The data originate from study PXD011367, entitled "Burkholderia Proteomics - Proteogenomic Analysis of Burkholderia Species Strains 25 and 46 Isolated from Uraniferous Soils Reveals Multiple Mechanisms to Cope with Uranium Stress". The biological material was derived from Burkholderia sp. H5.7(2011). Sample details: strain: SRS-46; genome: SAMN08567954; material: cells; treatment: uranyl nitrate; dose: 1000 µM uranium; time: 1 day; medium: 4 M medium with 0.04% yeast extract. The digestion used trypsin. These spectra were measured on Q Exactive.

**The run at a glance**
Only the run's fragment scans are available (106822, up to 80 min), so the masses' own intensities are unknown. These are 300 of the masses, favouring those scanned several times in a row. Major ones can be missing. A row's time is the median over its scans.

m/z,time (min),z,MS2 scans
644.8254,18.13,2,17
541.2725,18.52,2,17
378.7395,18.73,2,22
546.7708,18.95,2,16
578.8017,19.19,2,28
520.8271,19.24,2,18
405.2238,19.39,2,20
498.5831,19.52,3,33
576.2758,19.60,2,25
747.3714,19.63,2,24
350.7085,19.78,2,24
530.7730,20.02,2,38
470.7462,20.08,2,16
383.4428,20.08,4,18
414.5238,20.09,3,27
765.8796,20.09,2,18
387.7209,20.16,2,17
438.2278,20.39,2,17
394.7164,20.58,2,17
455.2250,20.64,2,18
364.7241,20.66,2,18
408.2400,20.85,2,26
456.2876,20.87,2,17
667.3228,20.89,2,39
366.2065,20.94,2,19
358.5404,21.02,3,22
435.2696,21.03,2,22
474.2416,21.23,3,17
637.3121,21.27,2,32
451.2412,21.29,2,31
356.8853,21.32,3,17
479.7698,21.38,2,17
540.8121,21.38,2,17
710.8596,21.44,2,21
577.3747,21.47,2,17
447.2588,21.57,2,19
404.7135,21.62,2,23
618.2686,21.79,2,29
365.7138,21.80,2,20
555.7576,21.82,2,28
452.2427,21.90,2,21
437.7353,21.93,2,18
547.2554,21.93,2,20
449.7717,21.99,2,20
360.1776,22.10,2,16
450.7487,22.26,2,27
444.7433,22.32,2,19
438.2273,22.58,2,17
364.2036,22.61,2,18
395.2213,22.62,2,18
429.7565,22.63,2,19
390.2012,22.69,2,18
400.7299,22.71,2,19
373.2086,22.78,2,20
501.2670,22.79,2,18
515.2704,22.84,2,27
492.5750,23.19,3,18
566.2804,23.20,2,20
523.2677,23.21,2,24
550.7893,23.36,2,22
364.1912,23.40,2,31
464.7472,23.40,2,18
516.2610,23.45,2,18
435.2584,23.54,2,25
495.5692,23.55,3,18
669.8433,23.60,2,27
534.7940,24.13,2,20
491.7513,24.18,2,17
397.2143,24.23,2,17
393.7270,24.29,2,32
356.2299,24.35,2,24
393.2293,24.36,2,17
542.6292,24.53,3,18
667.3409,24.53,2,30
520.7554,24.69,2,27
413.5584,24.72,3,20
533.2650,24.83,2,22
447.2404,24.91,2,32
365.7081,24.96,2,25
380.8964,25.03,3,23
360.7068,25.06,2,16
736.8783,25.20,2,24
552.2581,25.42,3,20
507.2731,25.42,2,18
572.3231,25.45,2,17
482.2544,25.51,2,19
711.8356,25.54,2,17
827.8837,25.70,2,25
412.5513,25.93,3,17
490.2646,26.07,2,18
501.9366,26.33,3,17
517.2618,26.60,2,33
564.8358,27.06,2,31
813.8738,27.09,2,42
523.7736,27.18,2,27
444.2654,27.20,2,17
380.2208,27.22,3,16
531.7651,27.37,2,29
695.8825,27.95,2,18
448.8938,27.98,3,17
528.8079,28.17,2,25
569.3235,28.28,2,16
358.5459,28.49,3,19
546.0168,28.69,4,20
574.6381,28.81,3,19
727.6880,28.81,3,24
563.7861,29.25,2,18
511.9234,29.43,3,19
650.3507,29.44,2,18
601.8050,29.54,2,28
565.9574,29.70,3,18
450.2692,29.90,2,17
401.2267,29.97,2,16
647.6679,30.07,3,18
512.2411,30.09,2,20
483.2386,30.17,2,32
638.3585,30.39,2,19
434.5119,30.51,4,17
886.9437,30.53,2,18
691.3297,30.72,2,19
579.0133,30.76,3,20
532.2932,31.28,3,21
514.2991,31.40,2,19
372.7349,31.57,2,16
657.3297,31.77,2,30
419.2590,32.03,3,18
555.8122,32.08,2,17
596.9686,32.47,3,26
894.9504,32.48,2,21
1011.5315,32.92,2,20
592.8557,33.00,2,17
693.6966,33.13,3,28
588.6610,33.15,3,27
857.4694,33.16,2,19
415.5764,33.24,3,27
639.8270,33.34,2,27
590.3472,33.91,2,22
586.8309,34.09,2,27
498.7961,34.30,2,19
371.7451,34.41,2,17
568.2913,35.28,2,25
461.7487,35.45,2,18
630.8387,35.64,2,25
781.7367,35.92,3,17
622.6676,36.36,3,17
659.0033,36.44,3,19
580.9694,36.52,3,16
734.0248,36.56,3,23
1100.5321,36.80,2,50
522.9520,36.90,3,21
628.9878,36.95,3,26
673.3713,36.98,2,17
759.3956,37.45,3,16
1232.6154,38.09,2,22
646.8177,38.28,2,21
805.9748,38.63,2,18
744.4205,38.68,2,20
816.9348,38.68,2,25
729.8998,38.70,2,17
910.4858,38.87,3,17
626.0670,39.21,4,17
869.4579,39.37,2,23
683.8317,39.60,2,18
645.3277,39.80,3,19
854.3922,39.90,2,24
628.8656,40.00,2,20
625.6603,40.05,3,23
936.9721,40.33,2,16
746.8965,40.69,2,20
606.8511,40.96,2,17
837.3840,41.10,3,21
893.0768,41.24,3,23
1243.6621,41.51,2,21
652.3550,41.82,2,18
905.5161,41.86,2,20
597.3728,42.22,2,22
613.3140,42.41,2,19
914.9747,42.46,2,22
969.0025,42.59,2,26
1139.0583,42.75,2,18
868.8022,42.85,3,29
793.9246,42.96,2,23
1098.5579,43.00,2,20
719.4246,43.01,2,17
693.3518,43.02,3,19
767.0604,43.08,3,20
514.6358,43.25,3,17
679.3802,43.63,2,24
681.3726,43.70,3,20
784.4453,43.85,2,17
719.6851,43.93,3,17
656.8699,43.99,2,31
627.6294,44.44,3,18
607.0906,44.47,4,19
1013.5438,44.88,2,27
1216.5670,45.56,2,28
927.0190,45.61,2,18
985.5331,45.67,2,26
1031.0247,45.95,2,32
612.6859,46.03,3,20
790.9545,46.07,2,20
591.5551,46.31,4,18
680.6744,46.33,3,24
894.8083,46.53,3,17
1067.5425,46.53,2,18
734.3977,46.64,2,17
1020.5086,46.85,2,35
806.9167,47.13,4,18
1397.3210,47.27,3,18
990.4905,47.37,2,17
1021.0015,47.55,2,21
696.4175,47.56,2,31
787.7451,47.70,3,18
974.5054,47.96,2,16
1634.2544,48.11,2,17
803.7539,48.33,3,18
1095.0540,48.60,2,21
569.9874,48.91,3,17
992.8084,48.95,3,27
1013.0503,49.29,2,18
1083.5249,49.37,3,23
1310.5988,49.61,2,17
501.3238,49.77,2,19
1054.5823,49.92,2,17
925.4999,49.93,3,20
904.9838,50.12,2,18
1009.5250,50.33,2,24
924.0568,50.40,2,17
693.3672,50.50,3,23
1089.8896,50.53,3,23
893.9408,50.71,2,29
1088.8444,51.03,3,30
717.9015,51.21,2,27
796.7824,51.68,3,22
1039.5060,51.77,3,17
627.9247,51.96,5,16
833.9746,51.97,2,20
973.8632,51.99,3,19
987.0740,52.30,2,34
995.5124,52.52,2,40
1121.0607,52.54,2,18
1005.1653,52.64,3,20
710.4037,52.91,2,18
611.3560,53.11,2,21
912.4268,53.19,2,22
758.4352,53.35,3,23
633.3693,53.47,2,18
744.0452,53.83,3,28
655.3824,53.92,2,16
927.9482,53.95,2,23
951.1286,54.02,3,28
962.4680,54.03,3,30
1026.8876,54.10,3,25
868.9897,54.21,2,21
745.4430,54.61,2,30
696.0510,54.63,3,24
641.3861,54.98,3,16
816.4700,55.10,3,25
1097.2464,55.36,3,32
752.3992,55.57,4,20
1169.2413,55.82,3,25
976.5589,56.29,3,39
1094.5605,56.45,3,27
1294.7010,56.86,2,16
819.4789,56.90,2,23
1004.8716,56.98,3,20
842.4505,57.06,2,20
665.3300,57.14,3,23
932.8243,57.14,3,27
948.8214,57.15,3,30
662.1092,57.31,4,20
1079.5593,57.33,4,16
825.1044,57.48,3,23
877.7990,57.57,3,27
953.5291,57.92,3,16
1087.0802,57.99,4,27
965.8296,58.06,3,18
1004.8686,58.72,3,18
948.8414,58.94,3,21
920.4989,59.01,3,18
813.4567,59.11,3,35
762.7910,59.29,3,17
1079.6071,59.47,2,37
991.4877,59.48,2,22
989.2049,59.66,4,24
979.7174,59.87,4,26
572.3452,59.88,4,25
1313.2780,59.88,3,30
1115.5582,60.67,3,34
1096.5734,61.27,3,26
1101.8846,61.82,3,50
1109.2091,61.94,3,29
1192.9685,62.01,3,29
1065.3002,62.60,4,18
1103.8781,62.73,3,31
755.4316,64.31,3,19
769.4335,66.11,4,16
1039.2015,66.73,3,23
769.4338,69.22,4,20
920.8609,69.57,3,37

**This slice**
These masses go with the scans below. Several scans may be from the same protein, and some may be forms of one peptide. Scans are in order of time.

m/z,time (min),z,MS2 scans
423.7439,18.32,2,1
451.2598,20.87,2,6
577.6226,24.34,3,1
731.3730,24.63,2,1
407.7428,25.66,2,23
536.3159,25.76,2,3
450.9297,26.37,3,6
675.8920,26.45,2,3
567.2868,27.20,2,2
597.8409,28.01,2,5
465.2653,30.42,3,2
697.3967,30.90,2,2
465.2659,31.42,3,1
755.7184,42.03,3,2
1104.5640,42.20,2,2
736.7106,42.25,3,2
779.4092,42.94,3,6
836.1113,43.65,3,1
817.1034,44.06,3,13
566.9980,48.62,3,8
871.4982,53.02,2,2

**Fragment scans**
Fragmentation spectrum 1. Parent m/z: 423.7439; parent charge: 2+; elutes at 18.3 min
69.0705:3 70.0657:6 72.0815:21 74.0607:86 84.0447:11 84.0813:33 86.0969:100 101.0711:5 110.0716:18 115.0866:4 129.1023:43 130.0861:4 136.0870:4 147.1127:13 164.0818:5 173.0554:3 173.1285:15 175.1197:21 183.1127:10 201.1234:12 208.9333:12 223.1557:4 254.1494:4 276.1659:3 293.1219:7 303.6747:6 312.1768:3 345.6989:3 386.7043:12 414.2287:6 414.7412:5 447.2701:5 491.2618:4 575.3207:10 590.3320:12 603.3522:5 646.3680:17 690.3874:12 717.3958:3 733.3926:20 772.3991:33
Fragment assignments: y1 +R (175.12), y2 +T (276.17), y3 +K[Carbamyl] (447.27), y4 +Q (575.32), y5 +A (646.37), y6 +S (733.39), b2 +IS (201.12), b2-H2O (183.11), b3-H2O (254.15), a2 (173.13), parent-H2O++ (414.74), imm. T (74.06), imm. Q-NH3 (84.04), imm. L/I (86.10), imm. Q (101.07)
Top candidate: ISAQK[Carbamyl]TR (strong, 90%)

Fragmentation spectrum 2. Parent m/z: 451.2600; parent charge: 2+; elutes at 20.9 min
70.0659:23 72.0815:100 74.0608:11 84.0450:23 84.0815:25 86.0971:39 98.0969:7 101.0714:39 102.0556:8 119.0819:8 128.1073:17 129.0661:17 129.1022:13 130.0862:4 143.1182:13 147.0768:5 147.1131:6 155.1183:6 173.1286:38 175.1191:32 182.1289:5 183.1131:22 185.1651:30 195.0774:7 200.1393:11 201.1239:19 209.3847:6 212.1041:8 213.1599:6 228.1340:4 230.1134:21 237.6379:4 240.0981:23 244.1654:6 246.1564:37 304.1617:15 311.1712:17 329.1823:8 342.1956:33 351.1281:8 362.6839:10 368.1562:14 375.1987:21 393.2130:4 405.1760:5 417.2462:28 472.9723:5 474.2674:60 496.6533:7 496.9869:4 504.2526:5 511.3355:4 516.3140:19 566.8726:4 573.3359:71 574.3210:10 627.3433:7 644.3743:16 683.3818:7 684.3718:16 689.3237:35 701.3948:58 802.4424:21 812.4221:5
Fragment assignments: y1 +R (175.12), y2 +A (246.16), y3 +E (375.20), y4 +V (474.27), y4++ (237.64), y5 +V (573.34), y6 +Q (701.39), y7 +T (802.44), b2 +VT (201.12), b3 +Q (329.18), y6-H2O (683.38), y6-NH3 (684.37), y6-H2O++ (342.20), y7-NH3++ (393.21), b2-H2O (183.11), b3-H2O (311.17), a2 (173.13), int. QV-CO (200.14), int. TQ-H2O (212.10), int. QV (228.13), int. TQ (230.11), imm. V (72.08), imm. T (74.06), imm. E-H2O (84.05), imm. Q (101.07), imm. E (102.06)
Top candidate: VTQVVEAR (very strong, 99%)

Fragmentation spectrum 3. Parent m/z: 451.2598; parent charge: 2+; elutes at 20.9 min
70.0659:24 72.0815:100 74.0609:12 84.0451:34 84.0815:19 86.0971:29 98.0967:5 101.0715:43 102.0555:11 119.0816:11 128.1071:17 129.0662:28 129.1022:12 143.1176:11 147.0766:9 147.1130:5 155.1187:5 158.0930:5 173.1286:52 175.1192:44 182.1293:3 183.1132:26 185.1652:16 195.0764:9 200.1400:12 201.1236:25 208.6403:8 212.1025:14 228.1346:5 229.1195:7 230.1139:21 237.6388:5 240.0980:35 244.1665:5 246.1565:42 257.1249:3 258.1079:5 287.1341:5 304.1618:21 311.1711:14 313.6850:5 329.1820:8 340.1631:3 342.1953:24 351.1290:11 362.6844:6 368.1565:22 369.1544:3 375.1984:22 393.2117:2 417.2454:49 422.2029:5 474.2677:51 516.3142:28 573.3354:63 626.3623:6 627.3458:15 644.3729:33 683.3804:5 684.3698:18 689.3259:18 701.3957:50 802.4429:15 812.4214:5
Same precursor as scan 2 and at about the same time. Recurring here: scan 2's y1, y2, y3, y4, y4++, y5, y6 and y7.
Fragment assignments: y1 +R (175.12), y2 +A (246.16), y3 +E (375.20), y4 +V (474.27), y4++ (237.64), y5 +V (573.34), y6 +Q (701.40), y7 +T (802.44), b2 +VT (201.12), b3 +Q (329.18), y1-NH3 (158.09), y6-H2O (683.38), y6-NH3 (684.37), y6-H2O++ (342.20), y7-NH3++ (393.21), b2-H2O (183.11), b3-H2O (311.17), a2 (173.13), int. QV-CO (200.14), int. TQ-H2O (212.10), int. QV (228.13), int. VE (229.12), int. TQ (230.11), imm. V (72.08), imm. T (74.06), imm. E-H2O (84.05), imm. Q (101.07), imm. E (102.06)
Top candidate: VTQVVEAR (very strong, 99%)

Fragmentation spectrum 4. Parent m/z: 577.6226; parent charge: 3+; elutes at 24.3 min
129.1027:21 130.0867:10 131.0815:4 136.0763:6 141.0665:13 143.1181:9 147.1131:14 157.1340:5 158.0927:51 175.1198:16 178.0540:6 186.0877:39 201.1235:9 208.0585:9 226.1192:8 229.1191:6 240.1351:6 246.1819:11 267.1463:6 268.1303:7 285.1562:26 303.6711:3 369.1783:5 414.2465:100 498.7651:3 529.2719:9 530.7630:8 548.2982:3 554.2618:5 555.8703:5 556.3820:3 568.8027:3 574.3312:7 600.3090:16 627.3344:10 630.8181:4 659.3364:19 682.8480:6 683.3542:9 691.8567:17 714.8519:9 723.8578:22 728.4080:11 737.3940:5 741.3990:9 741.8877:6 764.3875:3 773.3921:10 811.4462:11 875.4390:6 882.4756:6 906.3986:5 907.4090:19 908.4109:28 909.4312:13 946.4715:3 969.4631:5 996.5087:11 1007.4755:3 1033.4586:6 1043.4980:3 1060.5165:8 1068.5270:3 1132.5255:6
Fragment assignments: y1 +R (175.12), y4 +PAA (414.25), y5 +D (529.27), y6 +A (600.31), y7 +K (728.41), y8 +M[Oxidation] (875.44), y9 +A (946.47), y10 +N (1060.52), y10++ (530.76), y12++ +TV (630.82), y13++ +G (659.34), y14++ +E (723.86), y15++ +V (773.39), b2 +NA (186.09), b3 +V (285.16), y8-CH4SO (811.45), y9-CH4SO (882.48), y10-NH3 (1043.50), y10-CH4SO++ (498.77), y13-CH4SO++ (627.33), y14-CH4SO++ (691.86), y14-H2O++ (714.85), y15-H2O++ (764.39), b3-H2O (267.15), b3-NH3 (268.13), b6-H2O (554.26), a2 (158.09), int. TV (201.12), int. VE (229.12), int. PAA (240.14)
Top candidate: NAVEGTVNAM[Oxidation]KADPAAR (very strong, 99%)

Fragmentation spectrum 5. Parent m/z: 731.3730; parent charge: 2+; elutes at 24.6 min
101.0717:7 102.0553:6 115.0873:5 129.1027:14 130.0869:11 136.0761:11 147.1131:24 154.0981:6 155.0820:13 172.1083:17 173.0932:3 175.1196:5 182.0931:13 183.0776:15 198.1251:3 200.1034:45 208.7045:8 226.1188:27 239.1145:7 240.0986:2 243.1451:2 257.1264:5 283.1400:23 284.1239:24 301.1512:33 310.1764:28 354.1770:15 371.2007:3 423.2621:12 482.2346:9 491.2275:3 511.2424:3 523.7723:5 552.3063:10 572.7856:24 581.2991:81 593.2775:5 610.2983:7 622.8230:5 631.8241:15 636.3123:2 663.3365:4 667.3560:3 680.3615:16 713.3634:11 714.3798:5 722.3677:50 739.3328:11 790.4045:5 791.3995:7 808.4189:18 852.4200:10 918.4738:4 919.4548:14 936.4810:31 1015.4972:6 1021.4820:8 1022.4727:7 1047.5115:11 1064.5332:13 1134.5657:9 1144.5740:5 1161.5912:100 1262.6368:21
Fragment assignments: y1 +K (147.11), y2 +Y (310.18), y3 +L (423.26), y4 +E (552.31), y5 +Q (680.36), y6 +Q (808.42), y7 +Q (936.48), y8 +Q (1064.53), y9 +P (1161.59), y9++ (581.30), y10 +T (1262.64), y10++ (631.82), b2 +QA (200.10), b3 +T (301.15), y1-H2O (129.10), y1-NH3 (130.09), y5-NH3 (663.34), y6-H2O (790.40), y6-NH3 (791.40), y7-H2O (918.47), y7-NH3 (919.45), y8-NH3 (1047.51), y8-H2O++ (523.77), y9-NH3 (1144.57), y9-NH3++ (572.79), y10-H2O++ (622.82), b2-H2O (182.09), b2-NH3 (183.08), b3-H2O (283.14), b3-NH3 (284.12), b6-H2O (636.31), b10-H2O (1134.57), a1 (101.07), a2 (172.11), parent-H2O++ (722.37), int. AT-H2O (155.08), int. AT (173.09), int. PQ-CO (198.13), int. PQ (226.12), int. QQ (257.13), int. PQQ (354.18), int. PQQQ (482.23), int. PQQQQ (610.30), int. PQQQQE (739.33), imm. E (102.06), imm. Y (136.08)
Top candidate: QATPQQQQELYK (very strong, 99%)

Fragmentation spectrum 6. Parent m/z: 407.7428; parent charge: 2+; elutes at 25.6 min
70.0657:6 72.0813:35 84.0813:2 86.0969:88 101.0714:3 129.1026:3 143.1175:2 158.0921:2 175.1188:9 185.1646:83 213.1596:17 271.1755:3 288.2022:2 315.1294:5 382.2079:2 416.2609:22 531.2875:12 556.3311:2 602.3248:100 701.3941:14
Fragment assignments: y1 +R (175.12), y2 +I (288.20), y3 +Q (416.26), y4 +D (531.29), y5 +A (602.32), y6 +V (701.39), b2 +LV (213.16), y1-NH3 (158.09), y2-NH3 (271.18), a2 (185.16), int. ADQ (315.13), imm. V (72.08), imm. L/I (86.10), imm. Q (101.07)
Top candidate: LVADQIR (strong, 95%)

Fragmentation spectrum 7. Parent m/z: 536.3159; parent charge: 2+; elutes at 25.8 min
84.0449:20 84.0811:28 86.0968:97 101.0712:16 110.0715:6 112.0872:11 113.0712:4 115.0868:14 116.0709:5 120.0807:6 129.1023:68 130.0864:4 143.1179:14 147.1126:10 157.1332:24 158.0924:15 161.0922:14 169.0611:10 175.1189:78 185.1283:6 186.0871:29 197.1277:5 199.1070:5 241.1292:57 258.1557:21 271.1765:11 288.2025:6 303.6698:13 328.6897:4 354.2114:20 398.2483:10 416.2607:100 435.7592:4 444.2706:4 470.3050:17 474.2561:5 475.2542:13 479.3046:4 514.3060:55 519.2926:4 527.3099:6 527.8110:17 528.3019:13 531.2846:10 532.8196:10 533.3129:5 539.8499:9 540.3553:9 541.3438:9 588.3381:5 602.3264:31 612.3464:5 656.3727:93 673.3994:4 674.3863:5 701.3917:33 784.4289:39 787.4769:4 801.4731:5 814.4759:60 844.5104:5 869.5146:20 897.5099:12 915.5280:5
Relative to scan 6, the neutral mass is about 257.15 Da heavier. The peaks in common include scan 6's y1, y2, y3, y4, y5 and y6. Shifted by that mass: that scan's b2 to 470.31 (b4 here).
Fragment assignments: y1 +R (175.12), y2 +I (288.20), y3 +Q (416.26), y4 +D (531.28), y5 +A (602.33), y6 +V (701.39), y7 +L (814.48), b2 +TR (258.16), b4 +LV (470.31), b5 +A (541.34), b5++ (271.18), b6 +D (656.37), b6++ (328.69), b7 +Q (784.43), b8 +I (897.51), y1-NH3 (158.09), y3-H2O (398.25), b2-NH3 (241.13), b3-NH3 (354.21), a8 (869.51), parent-H2O++ (527.31), imm. Q-NH3 (84.04), imm. L/I (86.10), imm. Q (101.07), imm. R-NH3 (112.09)
Top candidate: TRLVADQIR (very strong, 99%)

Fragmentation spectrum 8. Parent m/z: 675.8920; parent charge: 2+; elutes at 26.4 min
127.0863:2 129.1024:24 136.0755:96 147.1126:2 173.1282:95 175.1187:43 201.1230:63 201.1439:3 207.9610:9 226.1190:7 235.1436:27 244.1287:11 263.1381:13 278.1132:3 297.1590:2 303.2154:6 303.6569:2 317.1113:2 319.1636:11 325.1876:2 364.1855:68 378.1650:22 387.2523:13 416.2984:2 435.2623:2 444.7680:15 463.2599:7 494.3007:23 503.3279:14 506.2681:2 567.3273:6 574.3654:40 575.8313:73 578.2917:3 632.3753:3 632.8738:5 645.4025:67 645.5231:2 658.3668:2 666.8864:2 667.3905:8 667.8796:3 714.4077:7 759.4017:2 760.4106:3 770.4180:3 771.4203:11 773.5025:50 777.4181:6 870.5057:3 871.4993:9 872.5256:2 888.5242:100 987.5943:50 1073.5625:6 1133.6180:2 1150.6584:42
Fragment assignments: y1 +R (175.12), y2 +K (303.22), y3 +L (416.30), y4 +S (503.33), y5 +A (574.37), y6 +A (645.40), y7 +K (773.50), y7++ (387.25), y8 +D (888.52), y8++ (444.77), y9 +V (987.59), y9++ (494.30), y10 +Y (1150.66), y10++ (575.83), y11++ +I (632.38), b2 +SI (201.12), b3 +Y (364.19), b4 +V (463.26), b7 +DKA (777.42), y8-H2O (870.51), y8-NH3 (871.50), y10-NH3 (1133.62), y10-NH3++ (567.33), b7-H2O (759.40), a2 (173.13), a4 (435.26), parent-H2O++ (666.89), int. YV-CO (235.14), int. DK (244.13), int. YV (263.14), int. YVD (378.17), imm. Y (136.08)
Top candidate: SIYVDKAASLKR (very strong, 99%)

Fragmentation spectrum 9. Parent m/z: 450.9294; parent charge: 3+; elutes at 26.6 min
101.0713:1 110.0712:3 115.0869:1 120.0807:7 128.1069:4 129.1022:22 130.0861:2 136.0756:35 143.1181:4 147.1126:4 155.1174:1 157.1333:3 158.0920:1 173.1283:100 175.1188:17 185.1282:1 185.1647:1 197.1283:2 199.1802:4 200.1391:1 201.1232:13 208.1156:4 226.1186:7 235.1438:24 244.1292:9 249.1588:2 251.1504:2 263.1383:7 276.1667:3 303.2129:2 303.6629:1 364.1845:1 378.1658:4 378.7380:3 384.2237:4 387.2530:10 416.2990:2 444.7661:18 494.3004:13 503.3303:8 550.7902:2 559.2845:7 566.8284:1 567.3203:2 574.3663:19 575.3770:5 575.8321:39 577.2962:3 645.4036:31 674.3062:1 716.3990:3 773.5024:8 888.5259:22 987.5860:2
Same neutral mass as scan 8, in a different charge state and at about the same time. The peaks in common include scan 8's y6, y7, y7++, y8, y8++, y9, y9++ and y10++.
Fragment assignments: y1 +R (175.12), y2 +K (303.21), y3 +L (416.30), y4 +S (503.33), y5 +A (574.37), y6 +A (645.40), y7 +K (773.50), y7++ (387.25), y8 +D (888.53), y8++ (444.77), y9 +V (987.59), y9++ (494.30), y10++ +Y (575.83), y10+++ (384.22), b2 +SI (201.12), b3 +Y (364.18), y1-NH3 (158.09), y3-NH3++ (200.14), y7-NH3++ (378.74), y10-H2O++ (566.83), y10-NH3++ (567.32), a2 (173.13), int. YV-CO (235.14), int. DK (244.13), int. YV (263.14), int. YVD (378.17), imm. Y (136.08)
Top candidate: SIYVDKAASLKR (very strong, 99%)

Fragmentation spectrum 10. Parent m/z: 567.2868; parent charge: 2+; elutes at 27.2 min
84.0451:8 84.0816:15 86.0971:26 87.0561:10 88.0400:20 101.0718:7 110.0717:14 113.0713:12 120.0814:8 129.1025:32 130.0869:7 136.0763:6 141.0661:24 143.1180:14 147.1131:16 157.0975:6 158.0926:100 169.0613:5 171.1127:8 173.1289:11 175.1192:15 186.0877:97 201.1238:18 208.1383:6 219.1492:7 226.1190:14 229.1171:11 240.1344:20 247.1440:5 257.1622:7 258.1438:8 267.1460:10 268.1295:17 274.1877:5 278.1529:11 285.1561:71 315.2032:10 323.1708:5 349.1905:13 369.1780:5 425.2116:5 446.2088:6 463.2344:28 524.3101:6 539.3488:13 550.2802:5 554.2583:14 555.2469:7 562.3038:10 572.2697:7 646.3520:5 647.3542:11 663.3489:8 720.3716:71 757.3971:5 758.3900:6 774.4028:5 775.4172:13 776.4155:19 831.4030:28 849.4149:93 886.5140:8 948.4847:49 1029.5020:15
Relative to scan 4, the neutral mass is about 597.29 Da lighter. Recurring here: scan 4's b2 and b3. Moved by the same mass, divided by the ion's charge: that scan's y8 to 278.15 (y2 here), y9 to 349.19 (y3 here), y10 to 463.23 (y4 here), y14++ to 425.21 (y8++ here).
Fragment assignments: y1 +K (147.11), y2 +M (278.15), y3 +A (349.19), y4 +N (463.23), y5 +V (562.30), y6 +T (663.35), y7 +G (720.37), y8 +E (849.41), y8++ (425.21), y9 +V (948.48), b2 +NA (186.09), b3 +V (285.16), b6 +EGT (572.27), y1-H2O (129.10), y1-NH3 (130.09), y4-NH3 (446.21), y6-H2O++ (323.17), y8-H2O (831.40), b2-NH3 (169.06), b3-H2O (267.15), b3-NH3 (268.13), b6-H2O (554.26), b6-NH3 (555.25), a1 (87.06), a2 (158.09), a3 (257.16), int. AV-CO (143.12), int. AV (171.11), int. TV-CO (173.13), int. TV (201.12), int. VE (229.12), int. GTV-H2O (240.13), int. GTV (258.14), imm. E-H2O (84.05), imm. K-NH3 (84.08)
Top candidate: NAVEGTVNAMK (very strong, 99%)

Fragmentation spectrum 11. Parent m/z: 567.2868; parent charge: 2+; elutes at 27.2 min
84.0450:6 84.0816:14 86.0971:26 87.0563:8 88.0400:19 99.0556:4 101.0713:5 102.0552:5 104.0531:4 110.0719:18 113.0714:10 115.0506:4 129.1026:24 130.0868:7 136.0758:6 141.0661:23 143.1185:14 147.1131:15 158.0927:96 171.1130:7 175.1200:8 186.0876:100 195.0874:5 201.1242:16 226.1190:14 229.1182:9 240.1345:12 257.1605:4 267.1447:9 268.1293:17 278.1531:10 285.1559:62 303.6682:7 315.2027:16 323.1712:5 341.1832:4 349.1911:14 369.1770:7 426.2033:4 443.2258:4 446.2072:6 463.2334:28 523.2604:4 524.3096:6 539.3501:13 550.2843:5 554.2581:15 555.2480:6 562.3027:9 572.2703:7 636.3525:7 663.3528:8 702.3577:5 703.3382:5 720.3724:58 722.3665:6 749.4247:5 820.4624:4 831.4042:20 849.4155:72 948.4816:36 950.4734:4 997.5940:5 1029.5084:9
The same precursor as scan 10 and at about the same time. Shared peaks include that scan's y2, y3, y4, y5, y6, y7, y8 and y9.
Fragment assignments: y1 +K (147.11), y2 +M (278.15), y3 +A (349.19), y4 +N (463.23), y5 +V (562.30), y6 +T (663.35), y7 +G (720.37), y8 +E (849.42), y9 +V (948.48), b2 +NA (186.09), b3 +V (285.16), b6 +EGT (572.27), y1-H2O (129.10), y1-NH3 (130.09), y4-NH3 (446.21), y6-H2O++ (323.17), y7-H2O (702.36), y8-H2O (831.40), b3-H2O (267.14), b3-NH3 (268.13), b6-H2O (554.26), a1 (87.06), a2 (158.09), a3 (257.16), int. AV-CO (143.12), int. AV (171.11), int. TV (201.12), int. VE (229.12), imm. E-H2O (84.05), imm. K-NH3 (84.08), imm. E (102.06), imm. M (104.05)
Top candidate: NAVEGTVNAMK (very strong, 99%)

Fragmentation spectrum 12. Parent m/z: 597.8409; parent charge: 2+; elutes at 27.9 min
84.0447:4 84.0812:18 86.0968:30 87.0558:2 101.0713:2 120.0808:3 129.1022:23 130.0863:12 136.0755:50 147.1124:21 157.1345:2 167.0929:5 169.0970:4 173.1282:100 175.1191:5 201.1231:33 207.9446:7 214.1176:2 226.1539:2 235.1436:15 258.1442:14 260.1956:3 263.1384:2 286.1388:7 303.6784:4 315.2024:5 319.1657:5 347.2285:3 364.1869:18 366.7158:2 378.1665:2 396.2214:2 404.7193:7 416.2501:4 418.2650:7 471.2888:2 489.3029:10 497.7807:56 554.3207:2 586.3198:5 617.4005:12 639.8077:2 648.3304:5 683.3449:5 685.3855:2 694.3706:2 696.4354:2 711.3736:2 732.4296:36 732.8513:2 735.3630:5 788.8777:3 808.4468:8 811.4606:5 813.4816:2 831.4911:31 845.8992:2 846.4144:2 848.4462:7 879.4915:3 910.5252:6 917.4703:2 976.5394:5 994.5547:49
Compared with scan 9, this peptide measures about 156.10 Da lighter. Shared peaks include that scan's b2 and b3. Shifted by that mass: that scan's y2 to 147.11 (y1 here), y3 to 260.20 (y2 here), y4 to 347.23 (y3 here), y5 to 418.27 (y4 here), y6 to 489.30 (y5 here).
Fragment assignments: y1 +K (147.11), y2 +L (260.20), y3 +S (347.23), y4 +A (418.27), y5 +A (489.30), y6 +K (617.40), y7 +D (732.43), y7++ (366.72), y8 +V (831.49), y8++ (416.25), y9 +Y (994.55), y9++ (497.78), y10++ +I (554.32), b2 +SI (201.12), b3 +Y (364.19), b8 (848.45), y1-H2O (129.10), y1-NH3 (130.09), y5-H2O (471.29), y8-H2O (813.48), y9-H2O (976.54), b9-H2O (917.47), a2 (173.13), int. YV-CO (235.14), int. YV (263.14), int. YVD (378.17), imm. K-NH3 (84.08), imm. L/I (86.10), imm. Y (136.08)
Top candidate: SIYVDKAASLK (very strong, 99%)

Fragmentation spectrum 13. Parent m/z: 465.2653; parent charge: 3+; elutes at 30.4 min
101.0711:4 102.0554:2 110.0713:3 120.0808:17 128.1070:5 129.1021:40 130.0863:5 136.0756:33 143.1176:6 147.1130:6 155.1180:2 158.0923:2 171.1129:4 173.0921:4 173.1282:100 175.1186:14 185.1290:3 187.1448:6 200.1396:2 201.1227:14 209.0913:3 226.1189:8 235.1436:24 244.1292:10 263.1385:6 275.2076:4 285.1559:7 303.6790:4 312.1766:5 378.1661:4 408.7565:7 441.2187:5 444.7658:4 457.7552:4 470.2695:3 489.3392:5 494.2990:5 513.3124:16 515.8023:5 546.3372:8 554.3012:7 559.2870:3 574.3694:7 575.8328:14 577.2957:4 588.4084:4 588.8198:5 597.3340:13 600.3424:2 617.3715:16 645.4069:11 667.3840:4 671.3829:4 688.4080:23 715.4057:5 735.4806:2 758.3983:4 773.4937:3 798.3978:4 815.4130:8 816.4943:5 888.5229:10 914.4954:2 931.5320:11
Against scan 8, this peptide measures about 43.00 Da heavier. Shared peaks include that scan's b2 and y1. Shifted by that mass, divided by the ion's charge: scan 8's y4 to 546.34, y5 to 617.37, y6 to 688.41, y7++ to 408.76, y8 to 931.53.
Fragment assignments: y1 +R (175.12), y4 +SLK[Carbamyl] (546.34), y5 +A (617.37), y6 +A (688.41), y7++ +K (408.76), y8 +D (931.53), y9++ +V (515.80), y10++ +Y (597.33), b2 +SI (201.12), y1-NH3 (158.09), y5-NH3 (600.34), y6-NH3 (671.38), y8-NH3 (914.50), y8-NH3++ (457.76), y10-NH3++ (588.82), a2 (173.13), int. KA (200.14), int. YV-CO (235.14), int. DK (244.13), int. YV (263.14), int. YVD (378.17), imm. Y (136.08)
Top candidate: SIYVDKAASLK[Carbamyl]R (moderate, 80%) or other (very weak, 20%)

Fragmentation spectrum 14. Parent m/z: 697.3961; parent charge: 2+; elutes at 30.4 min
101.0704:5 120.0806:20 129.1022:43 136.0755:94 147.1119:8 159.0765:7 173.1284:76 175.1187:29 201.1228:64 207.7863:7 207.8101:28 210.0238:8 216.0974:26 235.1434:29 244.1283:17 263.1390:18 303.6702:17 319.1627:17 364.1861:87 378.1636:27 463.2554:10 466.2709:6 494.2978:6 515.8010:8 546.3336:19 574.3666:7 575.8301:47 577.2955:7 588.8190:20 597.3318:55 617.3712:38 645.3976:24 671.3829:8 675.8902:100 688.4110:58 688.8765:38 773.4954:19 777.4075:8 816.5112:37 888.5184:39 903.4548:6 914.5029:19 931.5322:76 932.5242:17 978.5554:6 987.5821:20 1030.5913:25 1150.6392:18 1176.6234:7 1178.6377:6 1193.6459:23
Against scan 8, the neutral mass is about 43.01 Da heavier. Shared peaks include scan 8's b2, b3, b4, b7 and y1. Shifted by that mass: that scan's y4 to 546.33, y5 to 617.37, y6 to 688.41, y7 to 816.51, y8 to 931.53.
Fragment assignments: y1 +R (175.12), y4 +SLK[Carbamyl] (546.33), y5 +A (617.37), y6 +A (688.41), y7 +K (816.51), y8 +D (931.53), y8++ (466.27), y9 +V (1030.59), y9++ (515.80), y10 +Y (1193.65), y10++ (597.33), b2 +SI (201.12), b3 +Y (364.19), b4 +V (463.26), b7 +DKA (777.41), y6-NH3 (671.38), y8-NH3 (914.50), y10-NH3 (1176.62), y10-NH3++ (588.82), a2 (173.13), parent-NH3++ (688.88), int. AS (159.08), int. YV-CO (235.14), int. DK (244.13), int. YV (263.14), int. YVD (378.16), imm. Y (136.08)
Top candidate: SIYVDKAASLK[Carbamyl]R (strong, 90%)

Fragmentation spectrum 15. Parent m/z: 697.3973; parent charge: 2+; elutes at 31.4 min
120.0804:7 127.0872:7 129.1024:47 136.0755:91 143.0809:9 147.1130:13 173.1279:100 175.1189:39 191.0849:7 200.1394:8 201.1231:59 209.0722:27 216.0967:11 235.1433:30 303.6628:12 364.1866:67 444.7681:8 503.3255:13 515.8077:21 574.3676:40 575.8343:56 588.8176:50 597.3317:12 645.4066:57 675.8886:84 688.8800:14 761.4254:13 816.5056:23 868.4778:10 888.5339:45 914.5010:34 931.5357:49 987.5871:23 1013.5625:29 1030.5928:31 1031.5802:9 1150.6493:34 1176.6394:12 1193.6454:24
The same precursor as scan 14. A modification may sit on another residue here, which would move the fragments between the two sites. The peaks in common include scan 14's b3, y1, y7, y8, y9, y9++, y10 and y10++.
Fragment assignments: y1 +R (175.12), y4 +SLK (503.33), y5 +A (574.37), y6 +A (645.41), y7 +K[Carbamyl] (816.51), y8 +D (931.54), y9 +V (1030.59), y9++ (515.81), y10 +Y (1193.65), y10++ (597.33), b2 +SI (201.12), b3 +Y (364.19), y8-NH3 (914.50), y9-NH3 (1013.56), y10-NH3 (1176.64), y10-NH3++ (588.82), a2 (173.13), parent-NH3++ (688.88), int. AA (143.08), imm. Y (136.08)
Top candidate: SIYVDK[Carbamyl]AASLKR (strong, 90%)

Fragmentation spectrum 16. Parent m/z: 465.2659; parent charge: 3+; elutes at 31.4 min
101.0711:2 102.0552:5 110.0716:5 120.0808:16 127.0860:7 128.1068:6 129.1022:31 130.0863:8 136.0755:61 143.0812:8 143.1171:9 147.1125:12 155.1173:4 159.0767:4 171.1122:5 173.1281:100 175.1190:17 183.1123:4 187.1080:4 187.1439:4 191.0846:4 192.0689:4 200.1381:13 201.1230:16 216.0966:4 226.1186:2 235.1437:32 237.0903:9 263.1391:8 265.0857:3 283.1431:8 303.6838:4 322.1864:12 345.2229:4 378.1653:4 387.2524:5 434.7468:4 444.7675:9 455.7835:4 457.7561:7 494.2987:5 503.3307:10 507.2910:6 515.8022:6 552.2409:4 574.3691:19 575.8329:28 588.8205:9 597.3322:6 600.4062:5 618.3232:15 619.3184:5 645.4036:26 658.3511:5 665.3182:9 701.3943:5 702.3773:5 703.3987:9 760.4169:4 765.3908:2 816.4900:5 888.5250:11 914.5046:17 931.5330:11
The same neutral mass and time as scan 15, whose b2, y4, y5, y6, y7, y8, y9++ and y10++ are here too. So this is probably the same peptide, although on its own this scan gives no match.
Fragment assignments: no ion series assigned
Top candidate: no reliable match

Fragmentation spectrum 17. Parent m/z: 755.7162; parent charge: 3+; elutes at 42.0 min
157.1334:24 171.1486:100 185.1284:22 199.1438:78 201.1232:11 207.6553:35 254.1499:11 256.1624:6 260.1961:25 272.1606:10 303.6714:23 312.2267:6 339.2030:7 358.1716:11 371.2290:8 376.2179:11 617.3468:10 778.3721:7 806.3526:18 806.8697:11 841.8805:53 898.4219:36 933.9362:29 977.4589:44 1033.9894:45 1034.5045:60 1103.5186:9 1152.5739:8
Fragment assignments: y2 +LK (260.20), y5 +IDE (617.35), y10 (1103.52), y14++ (806.35), y15++ +A (841.88), y16++ +I (898.42), y17++ +A (933.94), y18++ +S (977.46), y19++ +L (1033.99), b2 +VV (199.14), b3 +L (312.23), y3-H2O (371.23), a2 (171.15), int. AI-CO (157.13), int. AI (185.13), int. LS (201.12), int. LSA-H2O (254.15), int. AIA (256.16), int. LSA (272.16)
Top candidate: VVLSAIANAEH[Carbamidomethyl]NEGADIDELK (very weak, 25%) or VVLSAIANAE[Carbamidomethyl]HNEGADIDELK (very weak, 10%) or other (moderate, 65%)
Positional isomers that this scan does not fully resolve.

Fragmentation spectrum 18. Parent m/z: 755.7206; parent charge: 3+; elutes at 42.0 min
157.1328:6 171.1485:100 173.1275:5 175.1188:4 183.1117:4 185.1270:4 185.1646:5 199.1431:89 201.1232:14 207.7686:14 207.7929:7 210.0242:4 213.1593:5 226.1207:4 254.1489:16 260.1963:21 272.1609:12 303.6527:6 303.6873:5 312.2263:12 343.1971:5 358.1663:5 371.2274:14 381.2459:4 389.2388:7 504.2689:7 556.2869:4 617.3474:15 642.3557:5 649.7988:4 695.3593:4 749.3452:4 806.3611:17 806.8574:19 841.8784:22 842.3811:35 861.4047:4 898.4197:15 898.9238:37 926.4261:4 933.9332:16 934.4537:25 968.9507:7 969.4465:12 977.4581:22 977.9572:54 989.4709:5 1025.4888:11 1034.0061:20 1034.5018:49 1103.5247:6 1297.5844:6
Fragment assignments: y2 +LK (260.20), y3 +E (389.24), y4 +D (504.27), y5 +I (617.35), y9 (989.47), y10 +N (1103.52), y11 +H[Carbamidomethyl] (1297.58), y13++ +AE (749.35), y14++ +N (806.36), y15++ +A (841.88), y16++ +I (898.42), y17++ +A (933.93), y18++ +S (977.46), y19++ +L (1034.01), b2 +VV (199.14), b3 +L (312.23), y3-H2O (371.23), y18-NH3++ (968.95), y19-NH3++ (1025.49), b4-H2O (381.25), a2 (171.15), int. AI-CO (157.13), int. LS-CO (173.13), int. LS-H2O (183.11), int. AI (185.13), int. VL-CO (185.16), int. LS (201.12), int. VL (213.16), int. LSA-H2O (254.15), int. LSA (272.16), int. SAIA (343.20), y14++ iso1 (806.86), y15++ iso1 (842.38), y18-NH3++ iso1 (969.45), y19++ iso1 (1034.50)
Top candidate: VVLSAIANAEH[Carbamidomethyl]NEGADIDELK (moderate, 80%) or VVLSAIANAE[Carbamidomethyl]HNEGADIDELK (very weak, 5%)
Positional isomers that this scan does not fully resolve.

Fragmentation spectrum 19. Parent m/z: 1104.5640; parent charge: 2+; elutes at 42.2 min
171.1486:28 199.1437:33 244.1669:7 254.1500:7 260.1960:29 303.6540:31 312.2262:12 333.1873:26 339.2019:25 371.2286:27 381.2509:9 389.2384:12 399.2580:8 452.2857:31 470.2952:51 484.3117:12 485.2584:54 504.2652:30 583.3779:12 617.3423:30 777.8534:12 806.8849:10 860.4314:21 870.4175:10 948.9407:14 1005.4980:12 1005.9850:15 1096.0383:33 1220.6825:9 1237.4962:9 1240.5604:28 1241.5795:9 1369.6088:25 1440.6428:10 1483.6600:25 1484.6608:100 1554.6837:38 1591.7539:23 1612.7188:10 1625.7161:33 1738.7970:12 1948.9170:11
Fragment assignments: y2 +LK (260.20), y3 +E (389.24), y4 +D (504.27), y5 +I (617.34), y8 +GAD (860.43), y11 +HNE (1240.56), y12 +E (1369.61), y13 +A (1440.64), y14 +N (1554.68), y14++ (777.85), y15 +A (1625.72), y16 +I (1738.80), y18++ +SA (948.94), y19++ +L (1005.50), b2 +VV (199.14), b3 +L (312.23), b4 +S (399.26), b5 +A (470.30), b6 +I (583.38), b16 (1591.75), b19 +IDE (1948.92), y3-H2O (371.23), b4-H2O (381.25), b5-H2O (452.29), a2 (171.15), parent-NH3++ (1096.04)
Top candidate: VVLSAIANAEHNEGADIDELK (very strong, 99%)

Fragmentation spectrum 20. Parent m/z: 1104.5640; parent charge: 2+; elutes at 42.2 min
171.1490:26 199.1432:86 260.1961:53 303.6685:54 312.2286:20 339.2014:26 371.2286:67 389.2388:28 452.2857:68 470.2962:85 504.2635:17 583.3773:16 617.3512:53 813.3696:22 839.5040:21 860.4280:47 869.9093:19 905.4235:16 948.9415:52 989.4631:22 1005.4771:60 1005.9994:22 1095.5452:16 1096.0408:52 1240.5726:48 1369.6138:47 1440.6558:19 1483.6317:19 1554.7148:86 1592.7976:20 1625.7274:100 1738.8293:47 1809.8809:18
The same precursor as scan 19 and at about the same time. Recurring here: scan 19's y11, y12, y13, y14, y15, y16, y18++ and y19++.
Fragment assignments: y2 +LK (260.20), y3 +E (389.24), y4 +D (504.26), y5 +I (617.35), y8 +GAD (860.43), y9 +E (989.46), y11 +HN (1240.57), y12 +E (1369.61), y13 +A (1440.66), y14 +N (1554.71), y15 +A (1625.73), y15++ (813.37), y16 +I (1738.83), y16++ (869.91), y17 +A (1809.88), y17++ (905.42), y18++ +S (948.94), y19++ +L (1005.48), b2 +VV (199.14), b3 +L (312.23), b5 +SA (470.30), b6 +I (583.38), b9 +ANA (839.50), y3-H2O (371.23), b5-H2O (452.29), a2 (171.15), parent-H2O++ (1095.55), parent-NH3++ (1096.04)
Top candidate: VVLSAIANAEHNEGADIDELK (very strong, 99%)

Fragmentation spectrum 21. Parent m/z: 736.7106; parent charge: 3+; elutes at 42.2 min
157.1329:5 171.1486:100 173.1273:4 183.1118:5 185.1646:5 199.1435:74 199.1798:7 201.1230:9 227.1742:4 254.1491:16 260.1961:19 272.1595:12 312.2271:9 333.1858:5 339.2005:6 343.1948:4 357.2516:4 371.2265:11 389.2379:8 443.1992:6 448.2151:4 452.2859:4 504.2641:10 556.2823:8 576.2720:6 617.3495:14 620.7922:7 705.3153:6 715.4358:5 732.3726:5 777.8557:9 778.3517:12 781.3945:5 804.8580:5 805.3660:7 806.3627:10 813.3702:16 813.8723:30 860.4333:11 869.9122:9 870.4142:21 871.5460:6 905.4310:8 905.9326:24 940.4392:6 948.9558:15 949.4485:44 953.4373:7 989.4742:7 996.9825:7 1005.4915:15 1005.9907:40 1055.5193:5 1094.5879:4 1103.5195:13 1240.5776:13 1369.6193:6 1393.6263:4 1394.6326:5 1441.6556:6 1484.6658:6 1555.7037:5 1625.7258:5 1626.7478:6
The same neutral mass as scan 19, in a different charge state and at about the same time. Recurring here: that scan's y5, y8, y11, y12, y14++, y15, y18++ and y19++.
Fragment assignments: y2 +LK (260.20), y3 +E (389.24), y4 +D (504.26), y5 +I (617.35), y6 +D (732.37), y8 +GA (860.43), y9 +E (989.47), y10 +N (1103.52), y11 +H (1240.58), y11++ (620.79), y12 +E (1369.62), y14++ +NA (777.86), y15 +A (1625.73), y15++ (813.37), y16++ +I (869.91), y17++ +A (905.43), y18++ +S (948.96), y19++ +L (1005.49), b2 +VV (199.14), b3 +L (312.23), y3-H2O (371.23), y15-NH3++ (804.86), y18-NH3++ (940.44), y19-NH3++ (996.98), b5-H2O (452.29), a2 (171.15), int. LS-CO (173.13), int. LS-H2O (183.11), int. LS (201.12), int. LSA-H2O (254.15), int. LSA (272.16), int. SAIA (343.19), y14++ iso1 (778.35), y15-NH3++ iso1 (805.37), y15++ iso1 (813.87)
Top candidate: VVLSAIANAEHNEGADIDELK (very strong, 99%)

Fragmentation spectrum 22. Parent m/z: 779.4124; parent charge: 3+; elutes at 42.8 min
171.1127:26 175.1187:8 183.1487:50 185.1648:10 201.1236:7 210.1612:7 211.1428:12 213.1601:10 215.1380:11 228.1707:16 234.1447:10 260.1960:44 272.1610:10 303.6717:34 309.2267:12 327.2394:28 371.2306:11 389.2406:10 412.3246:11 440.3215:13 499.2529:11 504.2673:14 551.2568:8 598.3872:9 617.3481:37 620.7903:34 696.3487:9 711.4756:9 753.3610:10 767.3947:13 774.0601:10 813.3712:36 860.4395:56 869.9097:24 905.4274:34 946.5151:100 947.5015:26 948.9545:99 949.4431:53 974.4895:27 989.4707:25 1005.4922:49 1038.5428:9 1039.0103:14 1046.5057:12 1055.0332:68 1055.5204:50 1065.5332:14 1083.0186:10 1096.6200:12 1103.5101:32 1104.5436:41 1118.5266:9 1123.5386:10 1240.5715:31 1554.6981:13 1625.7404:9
Relative to scan 19, the neutral mass is about 128.10 Da heavier. The peaks in common include that scan's y4, y5, y8, y11, y14, y15, y18++ and y19++. Moved by the same mass: scan 19's b2 to 327.24 (b3 here), b3 to 440.32 (b4 here), b5 to 598.39 (b6 here), b6 to 711.48 (b7 here).
Fragment assignments: y2 +LK (260.20), y3 +E (389.24), y4 +D (504.27), y5 +I (617.35), y8 +GAD (860.44), y9 +E (989.47), y10 +N (1103.51), y11 +H (1240.57), y11++ (620.79), y14 +NAE (1554.70), y15 +A (1625.74), y15++ (813.37), y16++ +I (869.91), y17++ +A (905.43), y18++ +S (948.95), y19++ +L (1005.49), y20++ +V (1055.03), y21++ +V (1104.54), b2 +KV (228.17), b3 +V (327.24), b4 +L (440.32), b6 +SA (598.39), b7 +I (711.48), b11 (1096.62), b15++ (767.39), b19++ (974.49), b20++ +E (1039.01), y3-H2O (371.23), y20-NH3++ (1046.51), b2-H2O (210.16), b2-NH3 (211.14), b3-H2O (309.23), a4 (412.32), int. VL-CO (185.16), int. LS (201.12), int. VL (213.16), int. LSA (272.16)
Top candidate: KVVLSAIANAEHNEGADIDELK (very strong, 99%)

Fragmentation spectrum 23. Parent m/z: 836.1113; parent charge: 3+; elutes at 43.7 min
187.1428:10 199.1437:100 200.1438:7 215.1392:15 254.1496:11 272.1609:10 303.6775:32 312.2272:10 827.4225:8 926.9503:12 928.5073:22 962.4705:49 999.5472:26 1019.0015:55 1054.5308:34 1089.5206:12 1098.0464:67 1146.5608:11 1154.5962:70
Fragment assignments: y16++ (926.95), y17++ +A (962.47), y19++ +AI (1054.53), y20++ +S (1098.05), y21++ +L (1154.60), b2 +VV (199.14), b3 +L (312.23), int. LSA-H2O (254.15), int. LSA (272.16)
Top candidate: VVLSAIANAEH[Carbamidomethyl]NEGADIDELKIK (very weak, 10%) or VVLSAIANAEHNEGADID[Carbamidomethyl]ELKIK (very weak, 5%) or VVLSAIANAEHNEGAD[Carbamidomethyl]IDELKIK (very weak, 5%) or VVLSAIANAEHNEGADIDE[Carbamidomethyl]LKIK (very weak, 5%) or other (moderate, 75%)
Positional isomers that this scan does not fully resolve.

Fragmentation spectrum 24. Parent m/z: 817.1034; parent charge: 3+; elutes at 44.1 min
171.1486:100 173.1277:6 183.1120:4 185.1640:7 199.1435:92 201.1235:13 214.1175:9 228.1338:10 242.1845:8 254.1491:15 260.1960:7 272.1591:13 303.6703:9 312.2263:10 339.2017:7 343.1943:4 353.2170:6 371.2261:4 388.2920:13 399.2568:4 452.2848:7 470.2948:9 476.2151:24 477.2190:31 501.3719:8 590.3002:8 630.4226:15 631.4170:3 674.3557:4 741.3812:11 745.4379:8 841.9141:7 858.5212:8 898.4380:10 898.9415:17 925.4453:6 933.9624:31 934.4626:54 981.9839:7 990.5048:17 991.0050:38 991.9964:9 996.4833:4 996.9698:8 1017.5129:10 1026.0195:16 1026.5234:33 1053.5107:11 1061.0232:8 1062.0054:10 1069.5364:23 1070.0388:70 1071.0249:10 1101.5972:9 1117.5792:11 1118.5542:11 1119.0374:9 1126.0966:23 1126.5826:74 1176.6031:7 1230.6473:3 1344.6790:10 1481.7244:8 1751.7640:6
Relative to scan 19, the neutral mass is about 241.17 Da heavier. Recurring here: scan 19's b2, b3, b4, b5 and y2. Shifted by that mass, divided by the ion's charge: that scan's y3 to 630.42 (y5 here), y4 to 745.44 (y6 here), y5 to 858.52 (y7 here), y8 to 1101.60 (y10 here), y14++ to 898.44 (y16++ here).
Fragment assignments: y2 +IK (260.20), y3 +K (388.29), y4 +L (501.37), y5 +E (630.42), y6 +D (745.44), y7 +I (858.52), y10 +GAD (1101.60), y11 +E (1230.65), y12 +N (1344.68), y13++ +H (741.38), y16++ +NAE (898.44), y17++ +A (933.96), y18++ +I (990.50), y19++ +A (1026.02), y20++ +S (1069.54), y21++ +L (1126.10), b2 +VV (199.14), b3 +L (312.23), b4 +S (399.26), b5 +A (470.29), y2-H2O (242.18), y17-NH3++ (925.45), y18-NH3++ (981.98), y19-NH3++ (1017.51), y20-NH3++ (1061.02), y21-NH3++ (1117.58), b5-H2O (452.28), a2 (171.15), int. LS-CO (173.13), int. LS-H2O (183.11), int. LS (201.12), int. LSA-H2O (254.15), int. LSA (272.16), int. SAIA (343.19), int. ELK-H2O (353.22), int. ELK (371.23), y16++ iso1 (898.94), y17++ iso1 (934.46), y18++ iso1 (991.01), y19++ iso1 (1026.52)
Top candidate: VVLSAIANAEHNEGADIDELKIK (very strong, 99%)

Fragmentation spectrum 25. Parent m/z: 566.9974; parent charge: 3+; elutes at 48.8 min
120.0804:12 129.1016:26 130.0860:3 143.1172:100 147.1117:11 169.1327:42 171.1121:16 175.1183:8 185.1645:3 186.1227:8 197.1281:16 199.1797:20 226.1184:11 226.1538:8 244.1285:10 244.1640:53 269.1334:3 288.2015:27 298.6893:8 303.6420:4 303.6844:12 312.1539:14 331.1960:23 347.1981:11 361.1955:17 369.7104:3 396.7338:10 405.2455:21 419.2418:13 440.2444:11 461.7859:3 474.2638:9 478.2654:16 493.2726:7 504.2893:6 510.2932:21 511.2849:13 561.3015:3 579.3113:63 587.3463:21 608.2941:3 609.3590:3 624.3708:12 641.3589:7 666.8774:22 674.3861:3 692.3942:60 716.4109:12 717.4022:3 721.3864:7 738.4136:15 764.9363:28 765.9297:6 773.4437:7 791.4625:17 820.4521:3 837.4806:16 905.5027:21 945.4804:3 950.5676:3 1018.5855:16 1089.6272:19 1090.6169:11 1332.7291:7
Fragment assignments: y1 +K (147.11), y2 +P (244.16), y3 +S (331.20), y4 +F (478.27), y5 +T (579.31), y6 +L (692.39), y7 +V (791.46), y8 +N (905.50), y9 +L (1018.59), y10 +A (1089.63), y11++ +K (609.36), y12++ +D (666.88), y13++ +V (716.41), y14++ +P (764.94), y14+++ (510.29), b2 +GL (171.11), b10++ (504.29), y1-H2O (129.10), y1-NH3 (130.09), y2-H2O (226.15), y5-H2O (561.30), y6-H2O (674.39), y7-H2O (773.44), a2 (143.12), int. PV-CO (169.13), int. PV (197.13), int. DK (244.13), int. PVD (312.15), int. PVDKA (511.28), int. PVDKAL (624.37), imm. F (120.08)
Top candidate: GLPVDKALNVLTFSPK (very strong, 99%)

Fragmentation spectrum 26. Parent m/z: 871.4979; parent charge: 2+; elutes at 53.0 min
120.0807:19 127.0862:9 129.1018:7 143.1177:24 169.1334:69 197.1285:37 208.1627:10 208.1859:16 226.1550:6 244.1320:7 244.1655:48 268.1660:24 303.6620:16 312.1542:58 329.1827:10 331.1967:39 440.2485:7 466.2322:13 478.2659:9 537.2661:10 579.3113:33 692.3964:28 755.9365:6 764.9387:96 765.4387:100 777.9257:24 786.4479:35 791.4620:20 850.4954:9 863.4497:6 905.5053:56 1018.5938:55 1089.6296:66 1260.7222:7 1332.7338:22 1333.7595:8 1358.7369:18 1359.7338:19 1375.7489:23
Against scan 25, this peptide measures about 43.01 Da heavier. The peaks in common include that scan's y3, y4, y5, y6, y7, y8, y9 and y10. Shifted by that mass, divided by the ion's charge: that scan's y14++ to 786.45.
Fragment assignments: y2 +PK (244.17), y3 +S (331.20), y4 +F (478.27), y5 +T (579.31), y6 +L (692.40), y7 +V (791.46), y8 +N (905.51), y9 +L (1018.59), y10 +A (1089.63), y11 +K[Carbamyl] (1260.72), y12 +D (1375.75), y14++ +PV (786.45), b3 +GLP (268.17), y1-H2O (129.10), y2-H2O (226.16), y12-NH3 (1358.74), y14-NH3++ (777.93), a2 (143.12), int. PV-CO (169.13), int. PV (197.13), int. PVD (312.15), imm. F (120.08), y12-NH3 iso1 (1359.73)
Top candidate: GLPVDK[Carbamyl]ALNVLTFSPK (strong, 90%)

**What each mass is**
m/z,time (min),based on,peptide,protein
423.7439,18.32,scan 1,ISAQK[Carbamyl]TR,rplV
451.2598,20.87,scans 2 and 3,VTQVVEAR,a variant or close relative of ABC transporter substrate-binding protein (A0AAQ0JLZ7)
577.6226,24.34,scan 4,NAVEGTVNAM[Oxidation]KADPAAR,ABC transporter substrate-binding protein (A0AAQ0JLZ7)
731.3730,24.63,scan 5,QATPQQQQELYK,ABC transporter substrate-binding protein (A0AAQ0JLZ7)
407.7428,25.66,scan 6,LVADQIR,rplV
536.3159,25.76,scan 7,TRLVADQIR,rplV
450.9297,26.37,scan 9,SIYVDKAASLKR,rplV
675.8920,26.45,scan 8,SIYVDKAASLKR,rplV
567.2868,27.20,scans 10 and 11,NAVEGTVNAMK,ABC transporter substrate-binding protein (A0AAQ0JLZ7)
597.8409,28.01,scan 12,SIYVDKAASLK,rplV
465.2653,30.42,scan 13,SIYVDKAASLK[Carbamyl]R (uncertain),"rplV, if the peptide is right"
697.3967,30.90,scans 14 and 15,SIYVDK[Carbamyl]AASLKR,rplV
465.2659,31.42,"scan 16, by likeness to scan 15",SIYVDK[Carbamyl]AASLKR,rplV
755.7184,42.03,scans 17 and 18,VVLSAIANAEH[Carbamidomethyl]NEGADIDELK (site uncertain),rplV
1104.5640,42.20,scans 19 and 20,VVLSAIANAEHNEGADIDELK,rplV
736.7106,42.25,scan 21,VVLSAIANAEHNEGADIDELK,rplV
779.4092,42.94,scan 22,KVVLSAIANAEHNEGADIDELK,rplV
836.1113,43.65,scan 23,VVLSAIANAEH[Carbamidomethyl]NEGADIDELKIK (only a guess),"rplV, if the peptide is right"
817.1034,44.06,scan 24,VVLSAIANAEHNEGADIDELKIK,rplV
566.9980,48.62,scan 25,GLPVDKALNVLTFSPK,rplV
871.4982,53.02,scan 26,GLPVDK[Carbamyl]ALNVLTFSPK,rplV

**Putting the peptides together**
- Scans 1, 6, 7, 8, 9, 12, 14, 15, 18, 19, 20, 21, 22, 24, 25 and 26: 9 peptides of Large ribosomal subunit protein uL22 (rplV, A0A081V0Y1, Burkholderia cepacia). These scans cover residues 12-41 and 49-84 of its 109 residues. Scans 13, 17 and 23 may belong here too.
- Scans 2, 3, 4, 5, 10 and 11: 4 peptides of ABC transporter substrate-binding protein (DPR02_01835, A0AAQ0JLZ7, Burkholderia cepacia) or of its close relatives.